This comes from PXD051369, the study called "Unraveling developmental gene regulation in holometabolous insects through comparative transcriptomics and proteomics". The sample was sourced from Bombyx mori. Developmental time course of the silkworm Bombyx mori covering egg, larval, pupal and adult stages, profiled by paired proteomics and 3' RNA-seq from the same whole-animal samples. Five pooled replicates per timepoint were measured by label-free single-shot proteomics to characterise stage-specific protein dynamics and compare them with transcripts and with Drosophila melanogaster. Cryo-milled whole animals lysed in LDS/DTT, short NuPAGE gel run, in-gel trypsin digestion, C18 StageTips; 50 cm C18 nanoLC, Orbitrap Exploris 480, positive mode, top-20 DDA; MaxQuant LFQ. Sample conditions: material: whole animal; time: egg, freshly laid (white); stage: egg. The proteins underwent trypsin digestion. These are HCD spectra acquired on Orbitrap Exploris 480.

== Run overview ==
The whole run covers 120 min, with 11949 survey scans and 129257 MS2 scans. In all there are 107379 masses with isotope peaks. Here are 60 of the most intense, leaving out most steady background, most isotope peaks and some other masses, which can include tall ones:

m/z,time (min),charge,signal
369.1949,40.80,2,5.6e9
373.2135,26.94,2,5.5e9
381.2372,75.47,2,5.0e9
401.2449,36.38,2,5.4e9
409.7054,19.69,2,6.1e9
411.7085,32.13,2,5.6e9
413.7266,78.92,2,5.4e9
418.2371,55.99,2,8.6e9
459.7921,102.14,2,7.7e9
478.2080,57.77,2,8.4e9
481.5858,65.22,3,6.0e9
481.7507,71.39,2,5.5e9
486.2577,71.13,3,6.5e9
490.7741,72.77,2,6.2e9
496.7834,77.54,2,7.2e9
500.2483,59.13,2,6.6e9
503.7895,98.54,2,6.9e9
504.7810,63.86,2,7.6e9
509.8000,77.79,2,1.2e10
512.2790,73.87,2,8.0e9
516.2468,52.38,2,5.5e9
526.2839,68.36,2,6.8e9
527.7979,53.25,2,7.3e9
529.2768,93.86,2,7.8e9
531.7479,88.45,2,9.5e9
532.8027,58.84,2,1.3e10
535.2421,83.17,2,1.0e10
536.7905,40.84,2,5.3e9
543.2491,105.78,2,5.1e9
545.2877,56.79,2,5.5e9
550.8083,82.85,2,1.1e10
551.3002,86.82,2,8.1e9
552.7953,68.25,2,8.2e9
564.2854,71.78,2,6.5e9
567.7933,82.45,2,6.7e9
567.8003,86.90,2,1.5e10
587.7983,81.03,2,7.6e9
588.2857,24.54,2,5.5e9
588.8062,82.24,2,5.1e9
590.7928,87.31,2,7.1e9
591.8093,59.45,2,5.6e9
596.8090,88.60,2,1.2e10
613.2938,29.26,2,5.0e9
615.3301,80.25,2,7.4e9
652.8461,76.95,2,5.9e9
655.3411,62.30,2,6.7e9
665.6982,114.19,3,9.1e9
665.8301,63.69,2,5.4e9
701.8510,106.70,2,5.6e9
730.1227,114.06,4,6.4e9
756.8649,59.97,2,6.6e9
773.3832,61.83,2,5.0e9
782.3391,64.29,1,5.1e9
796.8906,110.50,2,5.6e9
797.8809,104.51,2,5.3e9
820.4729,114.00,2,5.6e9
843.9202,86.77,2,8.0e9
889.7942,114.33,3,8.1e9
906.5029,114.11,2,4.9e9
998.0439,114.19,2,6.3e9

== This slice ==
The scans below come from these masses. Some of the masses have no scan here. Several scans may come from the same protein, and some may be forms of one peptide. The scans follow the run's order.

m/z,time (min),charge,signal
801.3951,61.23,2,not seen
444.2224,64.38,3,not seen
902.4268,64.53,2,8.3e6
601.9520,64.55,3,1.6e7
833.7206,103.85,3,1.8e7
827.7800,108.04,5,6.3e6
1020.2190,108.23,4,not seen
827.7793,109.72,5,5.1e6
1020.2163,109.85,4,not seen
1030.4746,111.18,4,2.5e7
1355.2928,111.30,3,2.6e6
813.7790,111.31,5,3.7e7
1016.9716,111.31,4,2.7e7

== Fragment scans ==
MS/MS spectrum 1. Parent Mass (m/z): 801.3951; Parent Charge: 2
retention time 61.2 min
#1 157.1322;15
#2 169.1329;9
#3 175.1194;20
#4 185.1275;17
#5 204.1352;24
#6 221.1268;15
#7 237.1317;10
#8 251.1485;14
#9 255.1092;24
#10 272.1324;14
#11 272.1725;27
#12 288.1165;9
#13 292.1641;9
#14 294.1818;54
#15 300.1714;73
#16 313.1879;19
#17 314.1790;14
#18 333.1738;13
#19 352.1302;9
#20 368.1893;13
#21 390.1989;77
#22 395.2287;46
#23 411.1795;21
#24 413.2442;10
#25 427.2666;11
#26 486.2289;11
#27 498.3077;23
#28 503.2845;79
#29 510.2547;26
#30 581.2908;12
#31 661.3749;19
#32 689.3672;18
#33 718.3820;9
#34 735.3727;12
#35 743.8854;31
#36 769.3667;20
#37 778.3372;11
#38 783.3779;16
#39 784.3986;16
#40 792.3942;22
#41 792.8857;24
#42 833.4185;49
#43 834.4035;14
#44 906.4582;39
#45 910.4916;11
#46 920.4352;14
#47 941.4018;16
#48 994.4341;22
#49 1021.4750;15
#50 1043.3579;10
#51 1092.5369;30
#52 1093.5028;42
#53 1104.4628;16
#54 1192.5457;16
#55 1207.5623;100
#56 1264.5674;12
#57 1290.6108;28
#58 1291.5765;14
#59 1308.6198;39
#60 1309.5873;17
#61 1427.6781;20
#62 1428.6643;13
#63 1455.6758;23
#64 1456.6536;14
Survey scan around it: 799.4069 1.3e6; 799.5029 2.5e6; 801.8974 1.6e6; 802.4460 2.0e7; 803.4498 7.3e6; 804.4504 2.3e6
Fragment assignments: 294.1818 [y2 +FK]; 395.2287 [y3 +T]; 510.2547 [y4 +D]; 581.2908 [y5 +A]; 769.3667 [y7 +ST]; 1104.4628 [y10 +YGD]; 743.8854 [y13(2+) +RII]; 272.1324 [b2 +DR]; 498.3077 [b4 +II]; 661.3749 [b5 +Y]; 718.3820 [b6 +G]; 833.4185 [b7 +D]; 920.4352 [b8 +S]; 1021.4750 [b9 +T]; 1092.5369 [b10 +A]; 1207.5623 [b11 +D]; 1308.6198 [b12 +T]; 1455.6758 [b13 +F]; 735.3727 [y13-NH3(2+)]; 255.1092 [b2-NH3]; 368.1893 [b3-NH3]; 1290.6108 [b12-H2O]; 1291.5765 [b12-NH3]; 1427.6781 [a13]; 792.3942 [precursor-H2O(2+)]; 792.8857 [precursor-NH3(2+)]; 288.1165 [internal-TAD]
Rank 1: DRIIYGDSTADTFK, confident

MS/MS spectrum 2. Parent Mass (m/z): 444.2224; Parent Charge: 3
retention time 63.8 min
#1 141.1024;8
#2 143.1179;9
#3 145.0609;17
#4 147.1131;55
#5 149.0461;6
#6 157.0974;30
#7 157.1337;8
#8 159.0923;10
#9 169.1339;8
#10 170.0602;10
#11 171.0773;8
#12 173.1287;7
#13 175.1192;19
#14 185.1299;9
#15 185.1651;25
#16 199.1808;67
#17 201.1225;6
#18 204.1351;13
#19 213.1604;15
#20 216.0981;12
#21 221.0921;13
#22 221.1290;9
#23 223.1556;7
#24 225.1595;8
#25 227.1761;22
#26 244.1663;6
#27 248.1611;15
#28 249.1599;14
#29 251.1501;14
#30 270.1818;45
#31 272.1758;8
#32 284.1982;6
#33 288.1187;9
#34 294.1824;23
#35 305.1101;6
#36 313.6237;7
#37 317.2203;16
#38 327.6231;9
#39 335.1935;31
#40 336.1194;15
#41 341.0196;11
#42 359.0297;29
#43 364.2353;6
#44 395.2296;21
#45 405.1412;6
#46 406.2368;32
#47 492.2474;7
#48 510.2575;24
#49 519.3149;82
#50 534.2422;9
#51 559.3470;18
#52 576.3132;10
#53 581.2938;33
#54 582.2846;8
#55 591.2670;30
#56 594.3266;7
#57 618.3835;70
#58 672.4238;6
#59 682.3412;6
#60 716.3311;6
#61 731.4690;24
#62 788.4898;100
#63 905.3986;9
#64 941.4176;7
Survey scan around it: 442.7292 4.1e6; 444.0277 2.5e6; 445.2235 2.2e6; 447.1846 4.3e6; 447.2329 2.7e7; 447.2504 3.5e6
Relative to scan 1, the neutral mass is about 271.13 Da lighter. Shared peaks include that scan's y2, y3, y4 and y5. Shifted by that mass: scan 1's b4 to 227.1761 (b2 here).
Fragment assignments: 147.1131 [y1 +K]; 294.1824 [y2 +F]; 395.2296 [y3 +T]; 510.2575 [y4 +D]; 581.2938 [y5 +A]; 682.3412 [y6 +T]; 941.4176 [y9 +GDS]; 227.1761 [b2 +II]; 492.2474 [y4-H2O]; 199.1808 [a2]; 288.1187 [internal-TAD]; 336.1194 [internal-YGD]
Rank 1: IIYGDSTADTFK, confident
Probably co-isolated: VGLVLASTK, charge 2, m/z 444.28; its peaks: 157.0974 [b2]; 248.1611 [y2]; 270.1818 [b3]; 335.1935 [y3]; 519.3149 [y5]; 618.3835 [y6]; 731.4690 [y7]; 788.4898 [y8]

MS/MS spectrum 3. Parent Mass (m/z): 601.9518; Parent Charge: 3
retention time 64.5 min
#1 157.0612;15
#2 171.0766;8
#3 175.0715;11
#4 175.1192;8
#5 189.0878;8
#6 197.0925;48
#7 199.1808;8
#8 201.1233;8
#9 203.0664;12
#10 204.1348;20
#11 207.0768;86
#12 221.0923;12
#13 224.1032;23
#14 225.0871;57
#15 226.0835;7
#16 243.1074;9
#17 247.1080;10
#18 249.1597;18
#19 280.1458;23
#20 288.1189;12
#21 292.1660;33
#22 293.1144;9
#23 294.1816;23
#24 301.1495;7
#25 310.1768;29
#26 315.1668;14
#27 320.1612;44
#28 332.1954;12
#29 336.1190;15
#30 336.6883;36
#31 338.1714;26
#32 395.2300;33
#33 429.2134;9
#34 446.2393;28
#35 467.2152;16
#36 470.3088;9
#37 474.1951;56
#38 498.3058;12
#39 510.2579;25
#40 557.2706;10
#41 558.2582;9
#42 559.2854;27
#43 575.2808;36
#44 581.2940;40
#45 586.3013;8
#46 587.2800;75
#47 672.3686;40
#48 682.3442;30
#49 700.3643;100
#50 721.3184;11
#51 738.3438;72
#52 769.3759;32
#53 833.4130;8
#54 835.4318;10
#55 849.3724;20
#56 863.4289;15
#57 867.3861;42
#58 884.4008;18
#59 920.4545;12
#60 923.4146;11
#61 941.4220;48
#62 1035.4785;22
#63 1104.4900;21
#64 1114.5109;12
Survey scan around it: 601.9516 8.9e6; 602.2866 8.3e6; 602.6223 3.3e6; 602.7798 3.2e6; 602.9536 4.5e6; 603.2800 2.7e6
Against scan 1, this peptide measures about 202.06 Da heavier. Recurring here: that scan's y2, y3, y4, y5 and y7. Shifted by that mass: scan 1's b2 to 474.1951 (b4 here), b4 to 700.3643 (b6 here), b5 to 863.4289 (b7 here), b6 to 920.4545 (b8 here), b7 to 1035.4785 (b9 here).
Fragment assignments: 294.1816 [y2 +FK]; 395.2300 [y3 +T]; 510.2579 [y4 +D]; 581.2940 [y5 +A]; 682.3442 [y6 +T]; 769.3759 [y7 +S]; 884.4008 [y8 +D]; 941.4220 [y9 +G]; 1104.4900 [y10 +Y]; 203.0664 [b2 +SD]; 474.1951 [b4 +DR]; 587.2800 [b5 +I]; 700.3643 [b6 +I]; 863.4289 [b7 +Y]; 920.4545 [b8 +G]; 1035.4785 [b9 +D]; 923.4146 [y9-H2O]; 175.0715 [a2]; 559.2854 [a5]; 672.3686 [a6]; 835.4318 [a7]; 288.1189 [internal-TAD]; 336.1190 [internal-YGD]; 498.3058 [internal-DRII]
Rank 1: SDDRIIYGDSTADTFK, confident

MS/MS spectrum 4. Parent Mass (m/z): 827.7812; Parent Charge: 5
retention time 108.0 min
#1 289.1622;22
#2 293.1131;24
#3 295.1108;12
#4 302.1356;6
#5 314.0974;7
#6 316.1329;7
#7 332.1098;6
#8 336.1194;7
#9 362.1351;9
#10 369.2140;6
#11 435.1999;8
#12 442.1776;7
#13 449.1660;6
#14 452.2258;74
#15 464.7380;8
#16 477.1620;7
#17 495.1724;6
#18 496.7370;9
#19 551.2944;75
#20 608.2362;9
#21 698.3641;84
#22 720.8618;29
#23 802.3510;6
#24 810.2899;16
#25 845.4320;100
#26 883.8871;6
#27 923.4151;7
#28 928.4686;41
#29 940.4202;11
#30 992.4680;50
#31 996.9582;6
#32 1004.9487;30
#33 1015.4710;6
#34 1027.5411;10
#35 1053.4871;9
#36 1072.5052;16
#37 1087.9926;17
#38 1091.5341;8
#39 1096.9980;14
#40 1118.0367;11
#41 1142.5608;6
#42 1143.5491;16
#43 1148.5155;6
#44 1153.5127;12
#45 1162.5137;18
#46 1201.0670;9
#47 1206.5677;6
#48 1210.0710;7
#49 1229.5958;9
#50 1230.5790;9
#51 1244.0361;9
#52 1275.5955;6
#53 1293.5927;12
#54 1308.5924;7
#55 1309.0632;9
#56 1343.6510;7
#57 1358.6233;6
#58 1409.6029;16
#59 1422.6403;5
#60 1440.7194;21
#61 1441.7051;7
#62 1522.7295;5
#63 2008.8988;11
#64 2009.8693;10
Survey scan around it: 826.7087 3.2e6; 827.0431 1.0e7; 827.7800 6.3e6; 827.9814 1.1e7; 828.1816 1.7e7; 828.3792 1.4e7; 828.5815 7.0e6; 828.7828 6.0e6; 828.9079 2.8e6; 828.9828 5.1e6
Fragment assignments: 289.1622 [y2 +NR]; 452.2258 [y3 +Y]; 551.2944 [y4 +V]; 698.3641 [y5 +F]; 845.4320 [y6 +F]; 992.4680 [y7 +M(+15.99)]; 496.7370 [y7(2+)]; 1091.5341 [y8 +V]; 1206.5677 [y9 +D]; 1293.5927 [y10 +S]; 1422.6403 [y11 +E]; 1153.5127 [y18(2+)]; 996.9582 [b16(2+)]; 1118.0367 [b18(2+) +LE]; 1210.0710 [b20(2+) +PS]; 1275.5955 [b21(2+) +M]; 435.1999 [y3-NH3]; 928.4686 [y7-CH4SO]; 464.7380 [y7-CH4SO(2+)]; 1027.5411 [y8-CH4SO]; 1142.5608 [y9-CH4SO]; 1229.5958 [y10-CH4SO]; 1201.0670 [b20-H2O(2+)]; 293.1131 [internal-YE]; 295.1108 [internal-MY]; 302.1356 [internal-SDV]; 314.0974 [internal-ESD-H2O]; 316.1329 [internal-PSM]; 332.1098 [internal-ESD]; 336.1194 [internal-YGD]; 442.1776 [internal-M(+15.99)FF]; 495.1724 [internal-YESD]; 608.2362 [internal-PSMYE]
Rank 1: IIYGDSTADTFK(+57.02)HHWYLEPSMYESDVM(+15.99)FFVYNR, unlikely or IIYGDSTADTFKH(+57.02)HWYLEPSMYESDVM(+15.99)FFVYNR, unlikely or IIYGDSTADTFKHH(+57.02)WYLEPSMYESDVM(+15.99)FFVYNR, unlikely or (+57.02)-IIYGDSTADTFKHHWYLEPSMYESDVM(+15.99)FFVYNR, unlikely
The peaks do not settle the modification site.

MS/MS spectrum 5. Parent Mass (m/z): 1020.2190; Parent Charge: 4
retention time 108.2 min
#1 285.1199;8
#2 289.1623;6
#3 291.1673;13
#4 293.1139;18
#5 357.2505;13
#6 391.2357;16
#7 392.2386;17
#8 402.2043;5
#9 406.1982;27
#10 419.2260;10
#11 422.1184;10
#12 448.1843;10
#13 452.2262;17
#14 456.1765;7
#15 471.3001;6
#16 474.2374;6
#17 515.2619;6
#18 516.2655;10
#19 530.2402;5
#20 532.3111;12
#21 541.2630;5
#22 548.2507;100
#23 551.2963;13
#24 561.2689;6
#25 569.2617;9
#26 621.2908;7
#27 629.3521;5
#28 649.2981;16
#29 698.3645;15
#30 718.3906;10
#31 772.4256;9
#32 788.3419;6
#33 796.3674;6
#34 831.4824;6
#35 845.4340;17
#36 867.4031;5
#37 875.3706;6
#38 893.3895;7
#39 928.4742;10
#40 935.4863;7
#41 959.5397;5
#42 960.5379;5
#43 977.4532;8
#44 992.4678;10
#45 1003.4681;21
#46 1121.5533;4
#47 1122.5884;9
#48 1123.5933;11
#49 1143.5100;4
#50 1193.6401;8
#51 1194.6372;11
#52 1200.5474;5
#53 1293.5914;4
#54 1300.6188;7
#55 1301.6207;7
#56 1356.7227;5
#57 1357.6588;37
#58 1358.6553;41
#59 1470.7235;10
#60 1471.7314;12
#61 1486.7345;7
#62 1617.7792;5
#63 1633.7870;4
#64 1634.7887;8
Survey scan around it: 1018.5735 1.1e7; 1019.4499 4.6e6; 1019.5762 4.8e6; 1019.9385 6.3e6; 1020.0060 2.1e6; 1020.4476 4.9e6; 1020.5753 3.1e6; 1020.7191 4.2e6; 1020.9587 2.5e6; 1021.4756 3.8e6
Fragment assignments: 289.1623 [y2 +NR]; 452.2262 [y3 +Y]; 551.2963 [y4 +V]; 698.3645 [y5 +F]; 845.4340 [y6 +F]; 992.4678 [y7 +M(+15.99)]; 1293.5914 [y10 +SDV]; 928.4742 [y7-CH4SO]; 893.3895 [y14-H2O(2+)]
Rank 1: IIYGDSTADTFKHHWYLEPSMYESDVM(+15.99)FFVYNR, possible
Probably co-isolated: M(+15.99)NC(+57.02)MEYAYQLWLQGSK, charge 2, m/z 1019.45; its peaks: 291.1673 [y3]; 419.2260 [y4]; 422.1184 [b3]; 532.3111 [y5]; 718.3906 [y6]; 959.5397 [y8]; 1193.6401 [y10]

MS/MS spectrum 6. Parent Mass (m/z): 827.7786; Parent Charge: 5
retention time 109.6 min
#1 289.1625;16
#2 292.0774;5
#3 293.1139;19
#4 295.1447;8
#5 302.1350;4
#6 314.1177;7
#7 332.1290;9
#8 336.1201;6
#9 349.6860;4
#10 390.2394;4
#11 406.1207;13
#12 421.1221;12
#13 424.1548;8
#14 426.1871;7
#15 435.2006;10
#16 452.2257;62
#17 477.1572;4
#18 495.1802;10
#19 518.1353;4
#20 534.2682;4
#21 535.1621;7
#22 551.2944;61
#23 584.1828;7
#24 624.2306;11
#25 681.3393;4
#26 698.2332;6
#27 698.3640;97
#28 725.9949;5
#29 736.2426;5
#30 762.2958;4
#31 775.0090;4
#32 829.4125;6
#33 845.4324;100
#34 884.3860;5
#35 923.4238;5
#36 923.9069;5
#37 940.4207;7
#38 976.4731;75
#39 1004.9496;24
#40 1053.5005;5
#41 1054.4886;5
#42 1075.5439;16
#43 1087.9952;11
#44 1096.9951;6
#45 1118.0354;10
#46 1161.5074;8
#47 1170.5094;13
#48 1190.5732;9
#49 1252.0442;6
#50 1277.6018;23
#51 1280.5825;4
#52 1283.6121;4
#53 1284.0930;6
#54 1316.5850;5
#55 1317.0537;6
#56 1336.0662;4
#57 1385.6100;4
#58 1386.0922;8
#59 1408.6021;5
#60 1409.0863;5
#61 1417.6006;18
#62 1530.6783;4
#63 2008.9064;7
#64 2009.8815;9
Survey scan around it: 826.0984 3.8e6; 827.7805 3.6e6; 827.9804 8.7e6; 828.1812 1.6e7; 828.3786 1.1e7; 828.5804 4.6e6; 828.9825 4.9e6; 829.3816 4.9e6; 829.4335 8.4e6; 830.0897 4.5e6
Fragment assignments: 289.1625 [y2 +NR]; 452.2257 [y3 +Y]; 551.2944 [y4 +V]; 698.3640 [y5 +F]; 349.6860 [y5(2+)]; 845.4324 [y6 +F]; 976.4731 [y7 +M]; 1075.5439 [y8 +V]; 1190.5732 [y9 +D]; 1277.6018 [y10 +S]; 390.2394 [b3 +IIY]; 1053.5005 [b17(2+)]; 1118.0354 [b18(2+) +E]; 1530.6783 [b25(2+)]; 435.2006 [y3-NH3]; 534.2682 [y4-NH3]; 681.3393 [y5-NH3]; 293.1139 [internal-YE]; 295.1447 [internal-FF]; 302.1350 [internal-SDV]; 314.1177 [internal-PSM(+15.99)-H2O]; 332.1290 [internal-PSM(+15.99)]; 336.1201 [internal-YGD]; 426.1871 [internal-MFF]; 624.2306 [internal-PSM(+15.99)YE]
Rank 1: IIYGDSTADTFK(+57.02)HHWYLEPSM(+15.99)YESDVMFFVYNR, unlikely or IIYGDSTADTFKH(+57.02)HWYLEPSM(+15.99)YESDVMFFVYNR, unlikely or IIYGDSTADTFKHH(+57.02)WYLEPSM(+15.99)YESDVMFFVYNR, unlikely
The peaks do not settle the modification site.

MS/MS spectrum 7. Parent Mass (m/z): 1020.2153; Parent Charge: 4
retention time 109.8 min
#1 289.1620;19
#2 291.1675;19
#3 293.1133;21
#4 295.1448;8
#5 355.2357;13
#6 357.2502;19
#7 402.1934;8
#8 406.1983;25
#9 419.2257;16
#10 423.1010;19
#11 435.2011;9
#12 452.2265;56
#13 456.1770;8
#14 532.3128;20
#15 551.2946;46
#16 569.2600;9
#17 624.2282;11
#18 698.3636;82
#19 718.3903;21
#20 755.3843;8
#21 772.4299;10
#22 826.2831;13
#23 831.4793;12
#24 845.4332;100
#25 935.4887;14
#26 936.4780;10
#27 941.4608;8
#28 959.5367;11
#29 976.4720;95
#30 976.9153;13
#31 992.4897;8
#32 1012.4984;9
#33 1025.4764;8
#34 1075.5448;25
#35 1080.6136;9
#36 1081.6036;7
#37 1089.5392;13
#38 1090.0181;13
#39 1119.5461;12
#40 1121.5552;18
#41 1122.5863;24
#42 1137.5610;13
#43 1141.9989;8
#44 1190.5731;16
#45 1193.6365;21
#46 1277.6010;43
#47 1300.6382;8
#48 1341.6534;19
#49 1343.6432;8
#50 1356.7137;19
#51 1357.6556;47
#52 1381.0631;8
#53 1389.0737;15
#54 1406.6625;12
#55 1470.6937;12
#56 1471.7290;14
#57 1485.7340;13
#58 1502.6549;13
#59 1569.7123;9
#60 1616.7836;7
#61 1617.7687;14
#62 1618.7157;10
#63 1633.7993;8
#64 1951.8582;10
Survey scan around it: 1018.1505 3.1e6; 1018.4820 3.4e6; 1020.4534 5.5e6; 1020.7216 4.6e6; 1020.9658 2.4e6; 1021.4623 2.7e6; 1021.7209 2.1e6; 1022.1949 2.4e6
Fragment assignments: 289.1620 [y2 +NR]; 452.2265 [y3 +Y]; 551.2946 [y4 +V]; 698.3636 [y5 +F]; 845.4332 [y6 +F]; 976.4720 [y7 +M]; 1075.5448 [y8 +V]; 1190.5731 [y9 +D]; 1277.6010 [y10 +S]; 1406.6625 [y11 +E]; 1569.7123 [y12 +Y]; 435.2011 [y3-NH3]; 293.1133 [internal-YE]; 295.1448 [internal-FF]; 406.1983 [internal-YLE]
Rank 1: IIYGDSTADTFKHHWYLEPSM(+15.99)YESDVMFFVYNR, probable

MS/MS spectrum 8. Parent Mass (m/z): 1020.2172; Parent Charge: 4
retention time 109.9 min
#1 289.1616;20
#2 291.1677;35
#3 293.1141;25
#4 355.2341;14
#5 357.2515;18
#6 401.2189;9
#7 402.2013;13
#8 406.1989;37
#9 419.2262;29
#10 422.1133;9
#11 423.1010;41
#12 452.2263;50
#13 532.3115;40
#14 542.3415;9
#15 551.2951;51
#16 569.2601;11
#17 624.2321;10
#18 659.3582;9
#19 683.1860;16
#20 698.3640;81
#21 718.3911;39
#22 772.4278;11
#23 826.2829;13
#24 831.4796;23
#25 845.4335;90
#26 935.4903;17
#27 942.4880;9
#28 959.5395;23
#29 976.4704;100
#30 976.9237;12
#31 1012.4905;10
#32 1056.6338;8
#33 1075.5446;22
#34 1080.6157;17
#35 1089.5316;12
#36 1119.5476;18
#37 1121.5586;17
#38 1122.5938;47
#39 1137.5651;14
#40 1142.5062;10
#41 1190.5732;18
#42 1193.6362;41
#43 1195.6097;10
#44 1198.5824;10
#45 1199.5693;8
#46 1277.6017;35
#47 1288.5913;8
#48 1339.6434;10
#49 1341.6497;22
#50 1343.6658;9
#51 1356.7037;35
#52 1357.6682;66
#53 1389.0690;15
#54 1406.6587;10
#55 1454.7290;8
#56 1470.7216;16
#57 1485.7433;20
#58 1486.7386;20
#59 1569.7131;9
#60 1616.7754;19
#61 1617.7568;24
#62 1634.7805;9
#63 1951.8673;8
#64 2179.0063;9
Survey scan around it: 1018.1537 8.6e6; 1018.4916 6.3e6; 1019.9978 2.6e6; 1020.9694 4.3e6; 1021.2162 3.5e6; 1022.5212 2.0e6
The same precursor as scan 7 and at about the same time. Recurring here: scan 7's y5, y6, y7, y8, y9, y10, y11 and y12.
Fragment assignments: 289.1616 [y2 +NR]; 452.2263 [y3 +Y]; 551.2951 [y4 +V]; 698.3640 [y5 +F]; 845.4335 [y6 +F]; 976.4704 [y7 +M]; 1075.5446 [y8 +V]; 1190.5732 [y9 +D]; 1277.6017 [y10 +S]; 1406.6587 [y11 +E]; 1569.7131 [y12 +Y]; 1089.5316 [b18(2+)]; 406.1989 [internal-YLE]; 624.2321 [internal-PSM(+15.99)YE]
Rank 1: IIYGDSTADTFKHHWYLEPSM(+15.99)YESDVMFFVYNR, probable

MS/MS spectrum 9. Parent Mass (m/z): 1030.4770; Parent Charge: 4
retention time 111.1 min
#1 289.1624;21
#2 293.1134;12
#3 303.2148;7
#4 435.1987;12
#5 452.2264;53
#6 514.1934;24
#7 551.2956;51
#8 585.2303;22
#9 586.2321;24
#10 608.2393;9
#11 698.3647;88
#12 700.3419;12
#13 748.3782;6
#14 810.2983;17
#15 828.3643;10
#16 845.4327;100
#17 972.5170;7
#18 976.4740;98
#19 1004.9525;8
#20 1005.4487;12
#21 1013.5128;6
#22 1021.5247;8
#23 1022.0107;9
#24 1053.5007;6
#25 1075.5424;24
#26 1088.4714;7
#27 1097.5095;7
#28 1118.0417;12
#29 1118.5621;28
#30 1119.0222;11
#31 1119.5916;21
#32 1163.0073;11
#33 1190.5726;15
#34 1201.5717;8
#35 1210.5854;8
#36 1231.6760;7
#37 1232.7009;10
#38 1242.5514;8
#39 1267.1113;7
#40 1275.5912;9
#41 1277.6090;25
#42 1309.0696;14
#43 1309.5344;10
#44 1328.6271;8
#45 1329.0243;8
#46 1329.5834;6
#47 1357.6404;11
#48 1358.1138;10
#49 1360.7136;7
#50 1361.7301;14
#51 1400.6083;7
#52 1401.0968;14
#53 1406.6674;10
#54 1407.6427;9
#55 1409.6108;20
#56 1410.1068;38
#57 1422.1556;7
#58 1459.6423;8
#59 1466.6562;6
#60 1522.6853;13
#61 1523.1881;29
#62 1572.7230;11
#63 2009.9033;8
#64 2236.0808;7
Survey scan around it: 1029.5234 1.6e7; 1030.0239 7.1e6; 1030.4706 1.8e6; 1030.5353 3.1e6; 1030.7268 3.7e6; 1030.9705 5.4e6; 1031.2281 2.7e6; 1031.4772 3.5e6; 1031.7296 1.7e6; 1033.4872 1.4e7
Fragment assignments: 289.1624 [y2 +NR]; 452.2264 [y3 +Y]; 551.2956 [y4 +V]; 698.3647 [y5 +F]; 845.4327 [y6 +F]; 976.4740 [y7 +M]; 1075.5424 [y8 +V]; 1190.5726 [y9 +D]; 1277.6090 [y10 +S]; 1053.5007 [b17(2+)]; 1118.0417 [b18(2+) +E]; 1275.5912 [b21(2+) +PSM]; 1522.6853 [b25(2+)]; 435.1987 [y3-NH3]; 1201.5717 [b20-NH3(2+)]; 293.1134 [internal-YE]; 608.2393 [internal-PSMYE]; 1523.1881 [b25(2+) 13C]
Rank 1: IIYGDSTADTFK(+57.02)HHWYLEPSMYESDVMFFVYNR, unlikely or IIYGDSTADTFKH(+57.02)HWYLEPSMYESDVMFFVYNR, unlikely or IIYGDSTADTFKHH(+57.02)WYLEPSMYESDVMFFVYNR, unlikely or (+57.02)-IIYGDSTADTFKHHWYLEPSMYESDVMFFVYNR, unlikely
The peaks do not settle the modification site.

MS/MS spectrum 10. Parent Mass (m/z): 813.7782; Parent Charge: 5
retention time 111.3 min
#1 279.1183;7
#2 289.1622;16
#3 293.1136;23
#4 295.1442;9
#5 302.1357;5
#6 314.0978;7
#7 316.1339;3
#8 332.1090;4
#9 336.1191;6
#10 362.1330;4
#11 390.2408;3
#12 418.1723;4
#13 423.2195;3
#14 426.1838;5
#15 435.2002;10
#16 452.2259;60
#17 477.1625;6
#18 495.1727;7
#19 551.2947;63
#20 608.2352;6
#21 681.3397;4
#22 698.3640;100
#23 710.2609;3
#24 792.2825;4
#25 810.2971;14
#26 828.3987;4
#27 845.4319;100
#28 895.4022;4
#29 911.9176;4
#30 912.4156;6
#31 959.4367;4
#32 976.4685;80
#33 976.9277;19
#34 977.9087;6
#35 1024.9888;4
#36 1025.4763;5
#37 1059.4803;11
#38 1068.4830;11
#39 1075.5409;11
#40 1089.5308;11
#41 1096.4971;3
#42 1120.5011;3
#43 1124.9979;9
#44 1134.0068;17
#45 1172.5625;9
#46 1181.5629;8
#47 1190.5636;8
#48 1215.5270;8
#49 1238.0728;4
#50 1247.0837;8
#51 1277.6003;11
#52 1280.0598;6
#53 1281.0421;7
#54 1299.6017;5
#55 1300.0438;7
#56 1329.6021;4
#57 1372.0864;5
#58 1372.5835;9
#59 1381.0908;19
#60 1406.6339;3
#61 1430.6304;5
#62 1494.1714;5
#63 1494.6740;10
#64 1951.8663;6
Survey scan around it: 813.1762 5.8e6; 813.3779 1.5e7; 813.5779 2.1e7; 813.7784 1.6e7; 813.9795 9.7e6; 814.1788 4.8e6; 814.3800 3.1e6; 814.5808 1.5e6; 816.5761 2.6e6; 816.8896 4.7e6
Fragment assignments: 289.1622 [y2 +NR]; 452.2259 [y3 +Y]; 551.2947 [y4 +V]; 698.3640 [y5 +F]; 845.4319 [y6 +F]; 423.2195 [y6(2+)]; 976.4685 [y7 +M]; 1075.5409 [y8 +V]; 1190.5636 [y9 +D]; 1277.6003 [y10 +S]; 1406.6339 [y11 +E]; 390.2408 [b3 +IIY]; 1181.5629 [b20(2+)]; 1247.0837 [b21(2+) +M]; 1494.1714 [b25(2+)]; 435.2002 [y3-NH3]; 681.3397 [y5-NH3]; 828.3987 [y6-NH3]; 1172.5625 [y9-H2O]; 1238.0728 [b21-H2O(2+)]; 279.1183 [internal-MF]; 293.1136 [internal-YE]; 295.1442 [internal-FF]; 302.1357 [internal-SDV]; 314.0978 [internal-ESD-H2O]; 316.1339 [internal-PSM]; 332.1090 [internal-ESD]; 336.1191 [internal-YGD]; 426.1838 [internal-MFF]; 495.1727 [internal-YESD]; 608.2352 [internal-PSMYE]; 1494.6740 [b25(2+) 13C]
Rank 1: IIYGDSTADTFKHHWYLEPSMYESDVMFFVYNR selected as M+3, probable

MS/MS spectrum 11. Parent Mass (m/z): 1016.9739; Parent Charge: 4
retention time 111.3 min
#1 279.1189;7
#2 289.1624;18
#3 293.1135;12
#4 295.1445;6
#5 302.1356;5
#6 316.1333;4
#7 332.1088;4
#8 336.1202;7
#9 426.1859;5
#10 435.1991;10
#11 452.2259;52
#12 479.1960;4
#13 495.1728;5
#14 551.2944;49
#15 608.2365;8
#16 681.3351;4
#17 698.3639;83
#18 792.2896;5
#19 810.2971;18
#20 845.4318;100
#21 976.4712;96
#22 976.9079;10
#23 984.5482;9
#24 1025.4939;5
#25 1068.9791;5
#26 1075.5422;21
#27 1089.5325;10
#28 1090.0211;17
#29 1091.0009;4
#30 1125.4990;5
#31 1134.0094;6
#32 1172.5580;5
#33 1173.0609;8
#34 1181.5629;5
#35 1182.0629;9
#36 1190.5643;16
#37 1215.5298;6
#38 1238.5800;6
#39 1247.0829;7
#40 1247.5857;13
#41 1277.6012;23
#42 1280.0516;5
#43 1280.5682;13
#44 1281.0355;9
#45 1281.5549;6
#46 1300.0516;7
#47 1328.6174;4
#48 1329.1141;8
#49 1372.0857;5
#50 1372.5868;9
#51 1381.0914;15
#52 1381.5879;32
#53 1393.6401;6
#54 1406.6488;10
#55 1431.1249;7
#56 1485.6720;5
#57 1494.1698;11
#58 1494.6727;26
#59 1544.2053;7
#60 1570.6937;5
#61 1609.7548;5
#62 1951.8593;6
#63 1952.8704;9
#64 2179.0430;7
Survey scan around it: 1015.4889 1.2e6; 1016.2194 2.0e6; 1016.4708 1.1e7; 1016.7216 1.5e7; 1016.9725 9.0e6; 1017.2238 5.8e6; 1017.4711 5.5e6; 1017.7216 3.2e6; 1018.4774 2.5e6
Fragment assignments: 289.1624 [y2 +NR]; 452.2259 [y3 +Y]; 551.2944 [y4 +V]; 698.3639 [y5 +F]; 845.4318 [y6 +F]; 976.4712 [y7 +M]; 1075.5422 [y8 +V]; 1190.5643 [y9 +D]; 1277.6012 [y10 +S]; 1406.6488 [y11 +E]; 1181.5629 [b20(2+)]; 1247.0829 [b21(2+) +M]; 1328.6174 [b22(2+) +Y]; 1494.1698 [b25(2+) +ESD]; 435.1991 [y3-NH3]; 681.3351 [y5-NH3]; 1172.5580 [y9-H2O]; 1238.5800 [b21-NH3(2+)]; 279.1189 [internal-MF]; 293.1135 [internal-YE]; 295.1445 [internal-FF]; 302.1356 [internal-SDV]; 316.1333 [internal-PSM]; 332.1088 [internal-ESD]; 336.1202 [internal-YGD]; 426.1859 [internal-MFF]; 479.1960 [internal-PSMY]; 495.1728 [internal-YESD]; 608.2365 [internal-PSMYE]; 1182.0629 [b20(2+) 13C]; 1247.5857 [b21(2+) 13C]; 1329.1141 [b22(2+) 13C]; 1494.6727 [b25(2+) 13C]
Rank 1: IIYGDSTADTFKHHWYLEPSMYESDVMFFVYNR selected as M+3, probable

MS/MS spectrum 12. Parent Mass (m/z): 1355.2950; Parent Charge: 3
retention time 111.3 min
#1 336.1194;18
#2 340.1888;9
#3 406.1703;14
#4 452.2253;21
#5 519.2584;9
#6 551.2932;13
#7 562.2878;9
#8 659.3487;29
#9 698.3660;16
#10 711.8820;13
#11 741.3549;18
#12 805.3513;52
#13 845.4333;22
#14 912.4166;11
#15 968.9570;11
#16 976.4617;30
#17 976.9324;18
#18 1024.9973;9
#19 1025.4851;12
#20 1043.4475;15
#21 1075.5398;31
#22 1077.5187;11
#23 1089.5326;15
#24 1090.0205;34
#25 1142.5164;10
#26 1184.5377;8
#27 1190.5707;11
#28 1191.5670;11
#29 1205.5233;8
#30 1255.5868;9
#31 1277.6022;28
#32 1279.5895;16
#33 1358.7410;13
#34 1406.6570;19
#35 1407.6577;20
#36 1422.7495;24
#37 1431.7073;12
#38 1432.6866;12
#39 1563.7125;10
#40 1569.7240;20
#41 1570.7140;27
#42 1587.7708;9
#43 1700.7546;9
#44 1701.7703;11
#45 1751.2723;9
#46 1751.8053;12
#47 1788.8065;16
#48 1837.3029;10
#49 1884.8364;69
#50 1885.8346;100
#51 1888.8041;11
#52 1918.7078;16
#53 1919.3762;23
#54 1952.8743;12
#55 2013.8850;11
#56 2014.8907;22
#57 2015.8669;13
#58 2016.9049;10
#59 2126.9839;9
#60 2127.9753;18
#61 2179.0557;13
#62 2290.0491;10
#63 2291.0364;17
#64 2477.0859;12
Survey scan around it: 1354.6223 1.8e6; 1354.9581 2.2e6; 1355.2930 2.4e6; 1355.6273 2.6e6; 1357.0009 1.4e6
Fragment assignments: 452.2253 [y3 +YNR]; 551.2932 [y4 +V]; 698.3660 [y5 +F]; 845.4333 [y6 +F]; 976.4617 [y7 +M]; 1075.5398 [y8 +V]; 1190.5707 [y9 +D]; 1277.6022 [y10 +S]; 1406.6570 [y11 +E]; 1569.7240 [y12 +Y]; 1700.7546 [y13 +M]; 1884.8364 [y15 +PS]; 2013.8850 [y16 +E]; 2126.9839 [y17 +L]; 2290.0491 [y18 +Y]; 1563.7125 [y24(2+)]; 562.2878 [b5]; 1184.5377 [b11]; 1024.9973 [b17(2+)]; 1089.5326 [b18(2+) +E]; 1431.7073 [b13-H2O]; 1432.6866 [b13-NH3]; 336.1194 [internal-YGD]; 340.1888 [internal-LEP]; 1191.5670 [y9 13C]; 1407.6577 [y11 13C]; 1570.7140 [y12 13C]; 1701.7703 [y13 13C]; 1885.8346 [y15 13C]; 2014.8907 [y16 13C]; 2127.9753 [y17 13C]; 2291.0364 [y18 13C]
Rank 1: IIYGDSTADTFKHHWYLEPSMYESDVMFFVYNR selected as M+2, confident

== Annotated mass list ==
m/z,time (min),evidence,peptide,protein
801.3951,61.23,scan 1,DRIIYGDSTADTFK,Low molecular mass lipoprotein PBMHP-6 (P09334)
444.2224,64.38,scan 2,IIYGDSTADTFK,Low molecular mass lipoprotein PBMHP-6 (P09334)
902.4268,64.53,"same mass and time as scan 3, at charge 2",SDDRIIYGDSTADTFK,Low molecular mass lipoprotein PBMHP-6 (P09334)
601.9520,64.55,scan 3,SDDRIIYGDSTADTFK,Low molecular mass lipoprotein PBMHP-6 (P09334)
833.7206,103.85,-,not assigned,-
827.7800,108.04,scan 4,IIYGDSTADTFK(+57.02)HHWYLEPSMYESDVM(+15.99)FFVYNR (only a guess),"Low molecular mass lipoprotein PBMHP-6 (P09334), if the peptide is right"
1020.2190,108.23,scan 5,IIYGDSTADTFKHHWYLEPSMYESDVM(+15.99)FFVYNR (uncertain),"Low molecular mass lipoprotein PBMHP-6 (P09334), if the peptide is right"
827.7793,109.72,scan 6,IIYGDSTADTFK(+57.02)HHWYLEPSM(+15.99)YESDVMFFVYNR (only a guess),"Low molecular mass lipoprotein PBMHP-6 (P09334), if the peptide is right"
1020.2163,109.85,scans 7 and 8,IIYGDSTADTFKHHWYLEPSM(+15.99)YESDVMFFVYNR,Low molecular mass lipoprotein PBMHP-6 (P09334)
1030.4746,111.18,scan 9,IIYGDSTADTFK(+57.02)HHWYLEPSMYESDVMFFVYNR (only a guess),"Low molecular mass lipoprotein PBMHP-6 (P09334), if the peptide is right"
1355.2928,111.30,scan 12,IIYGDSTADTFKHHWYLEPSMYESDVMFFVYNR selected as M+2,Low molecular mass lipoprotein PBMHP-6 (P09334)
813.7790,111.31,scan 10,IIYGDSTADTFKHHWYLEPSMYESDVMFFVYNR selected as M+3,Low molecular mass lipoprotein PBMHP-6 (P09334)
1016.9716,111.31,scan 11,IIYGDSTADTFKHHWYLEPSMYESDVMFFVYNR selected as M+3,Low molecular mass lipoprotein PBMHP-6 (P09334)

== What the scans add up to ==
- Scans 1, 2, 3, 7, 8, 10, 11 and 12: 4 peptides of Low molecular mass lipoprotein PBMHP-6 (P09334). These scans cover residues 179-215 of its 256 residues. Scans 4, 5, 6 and 9 may belong here too.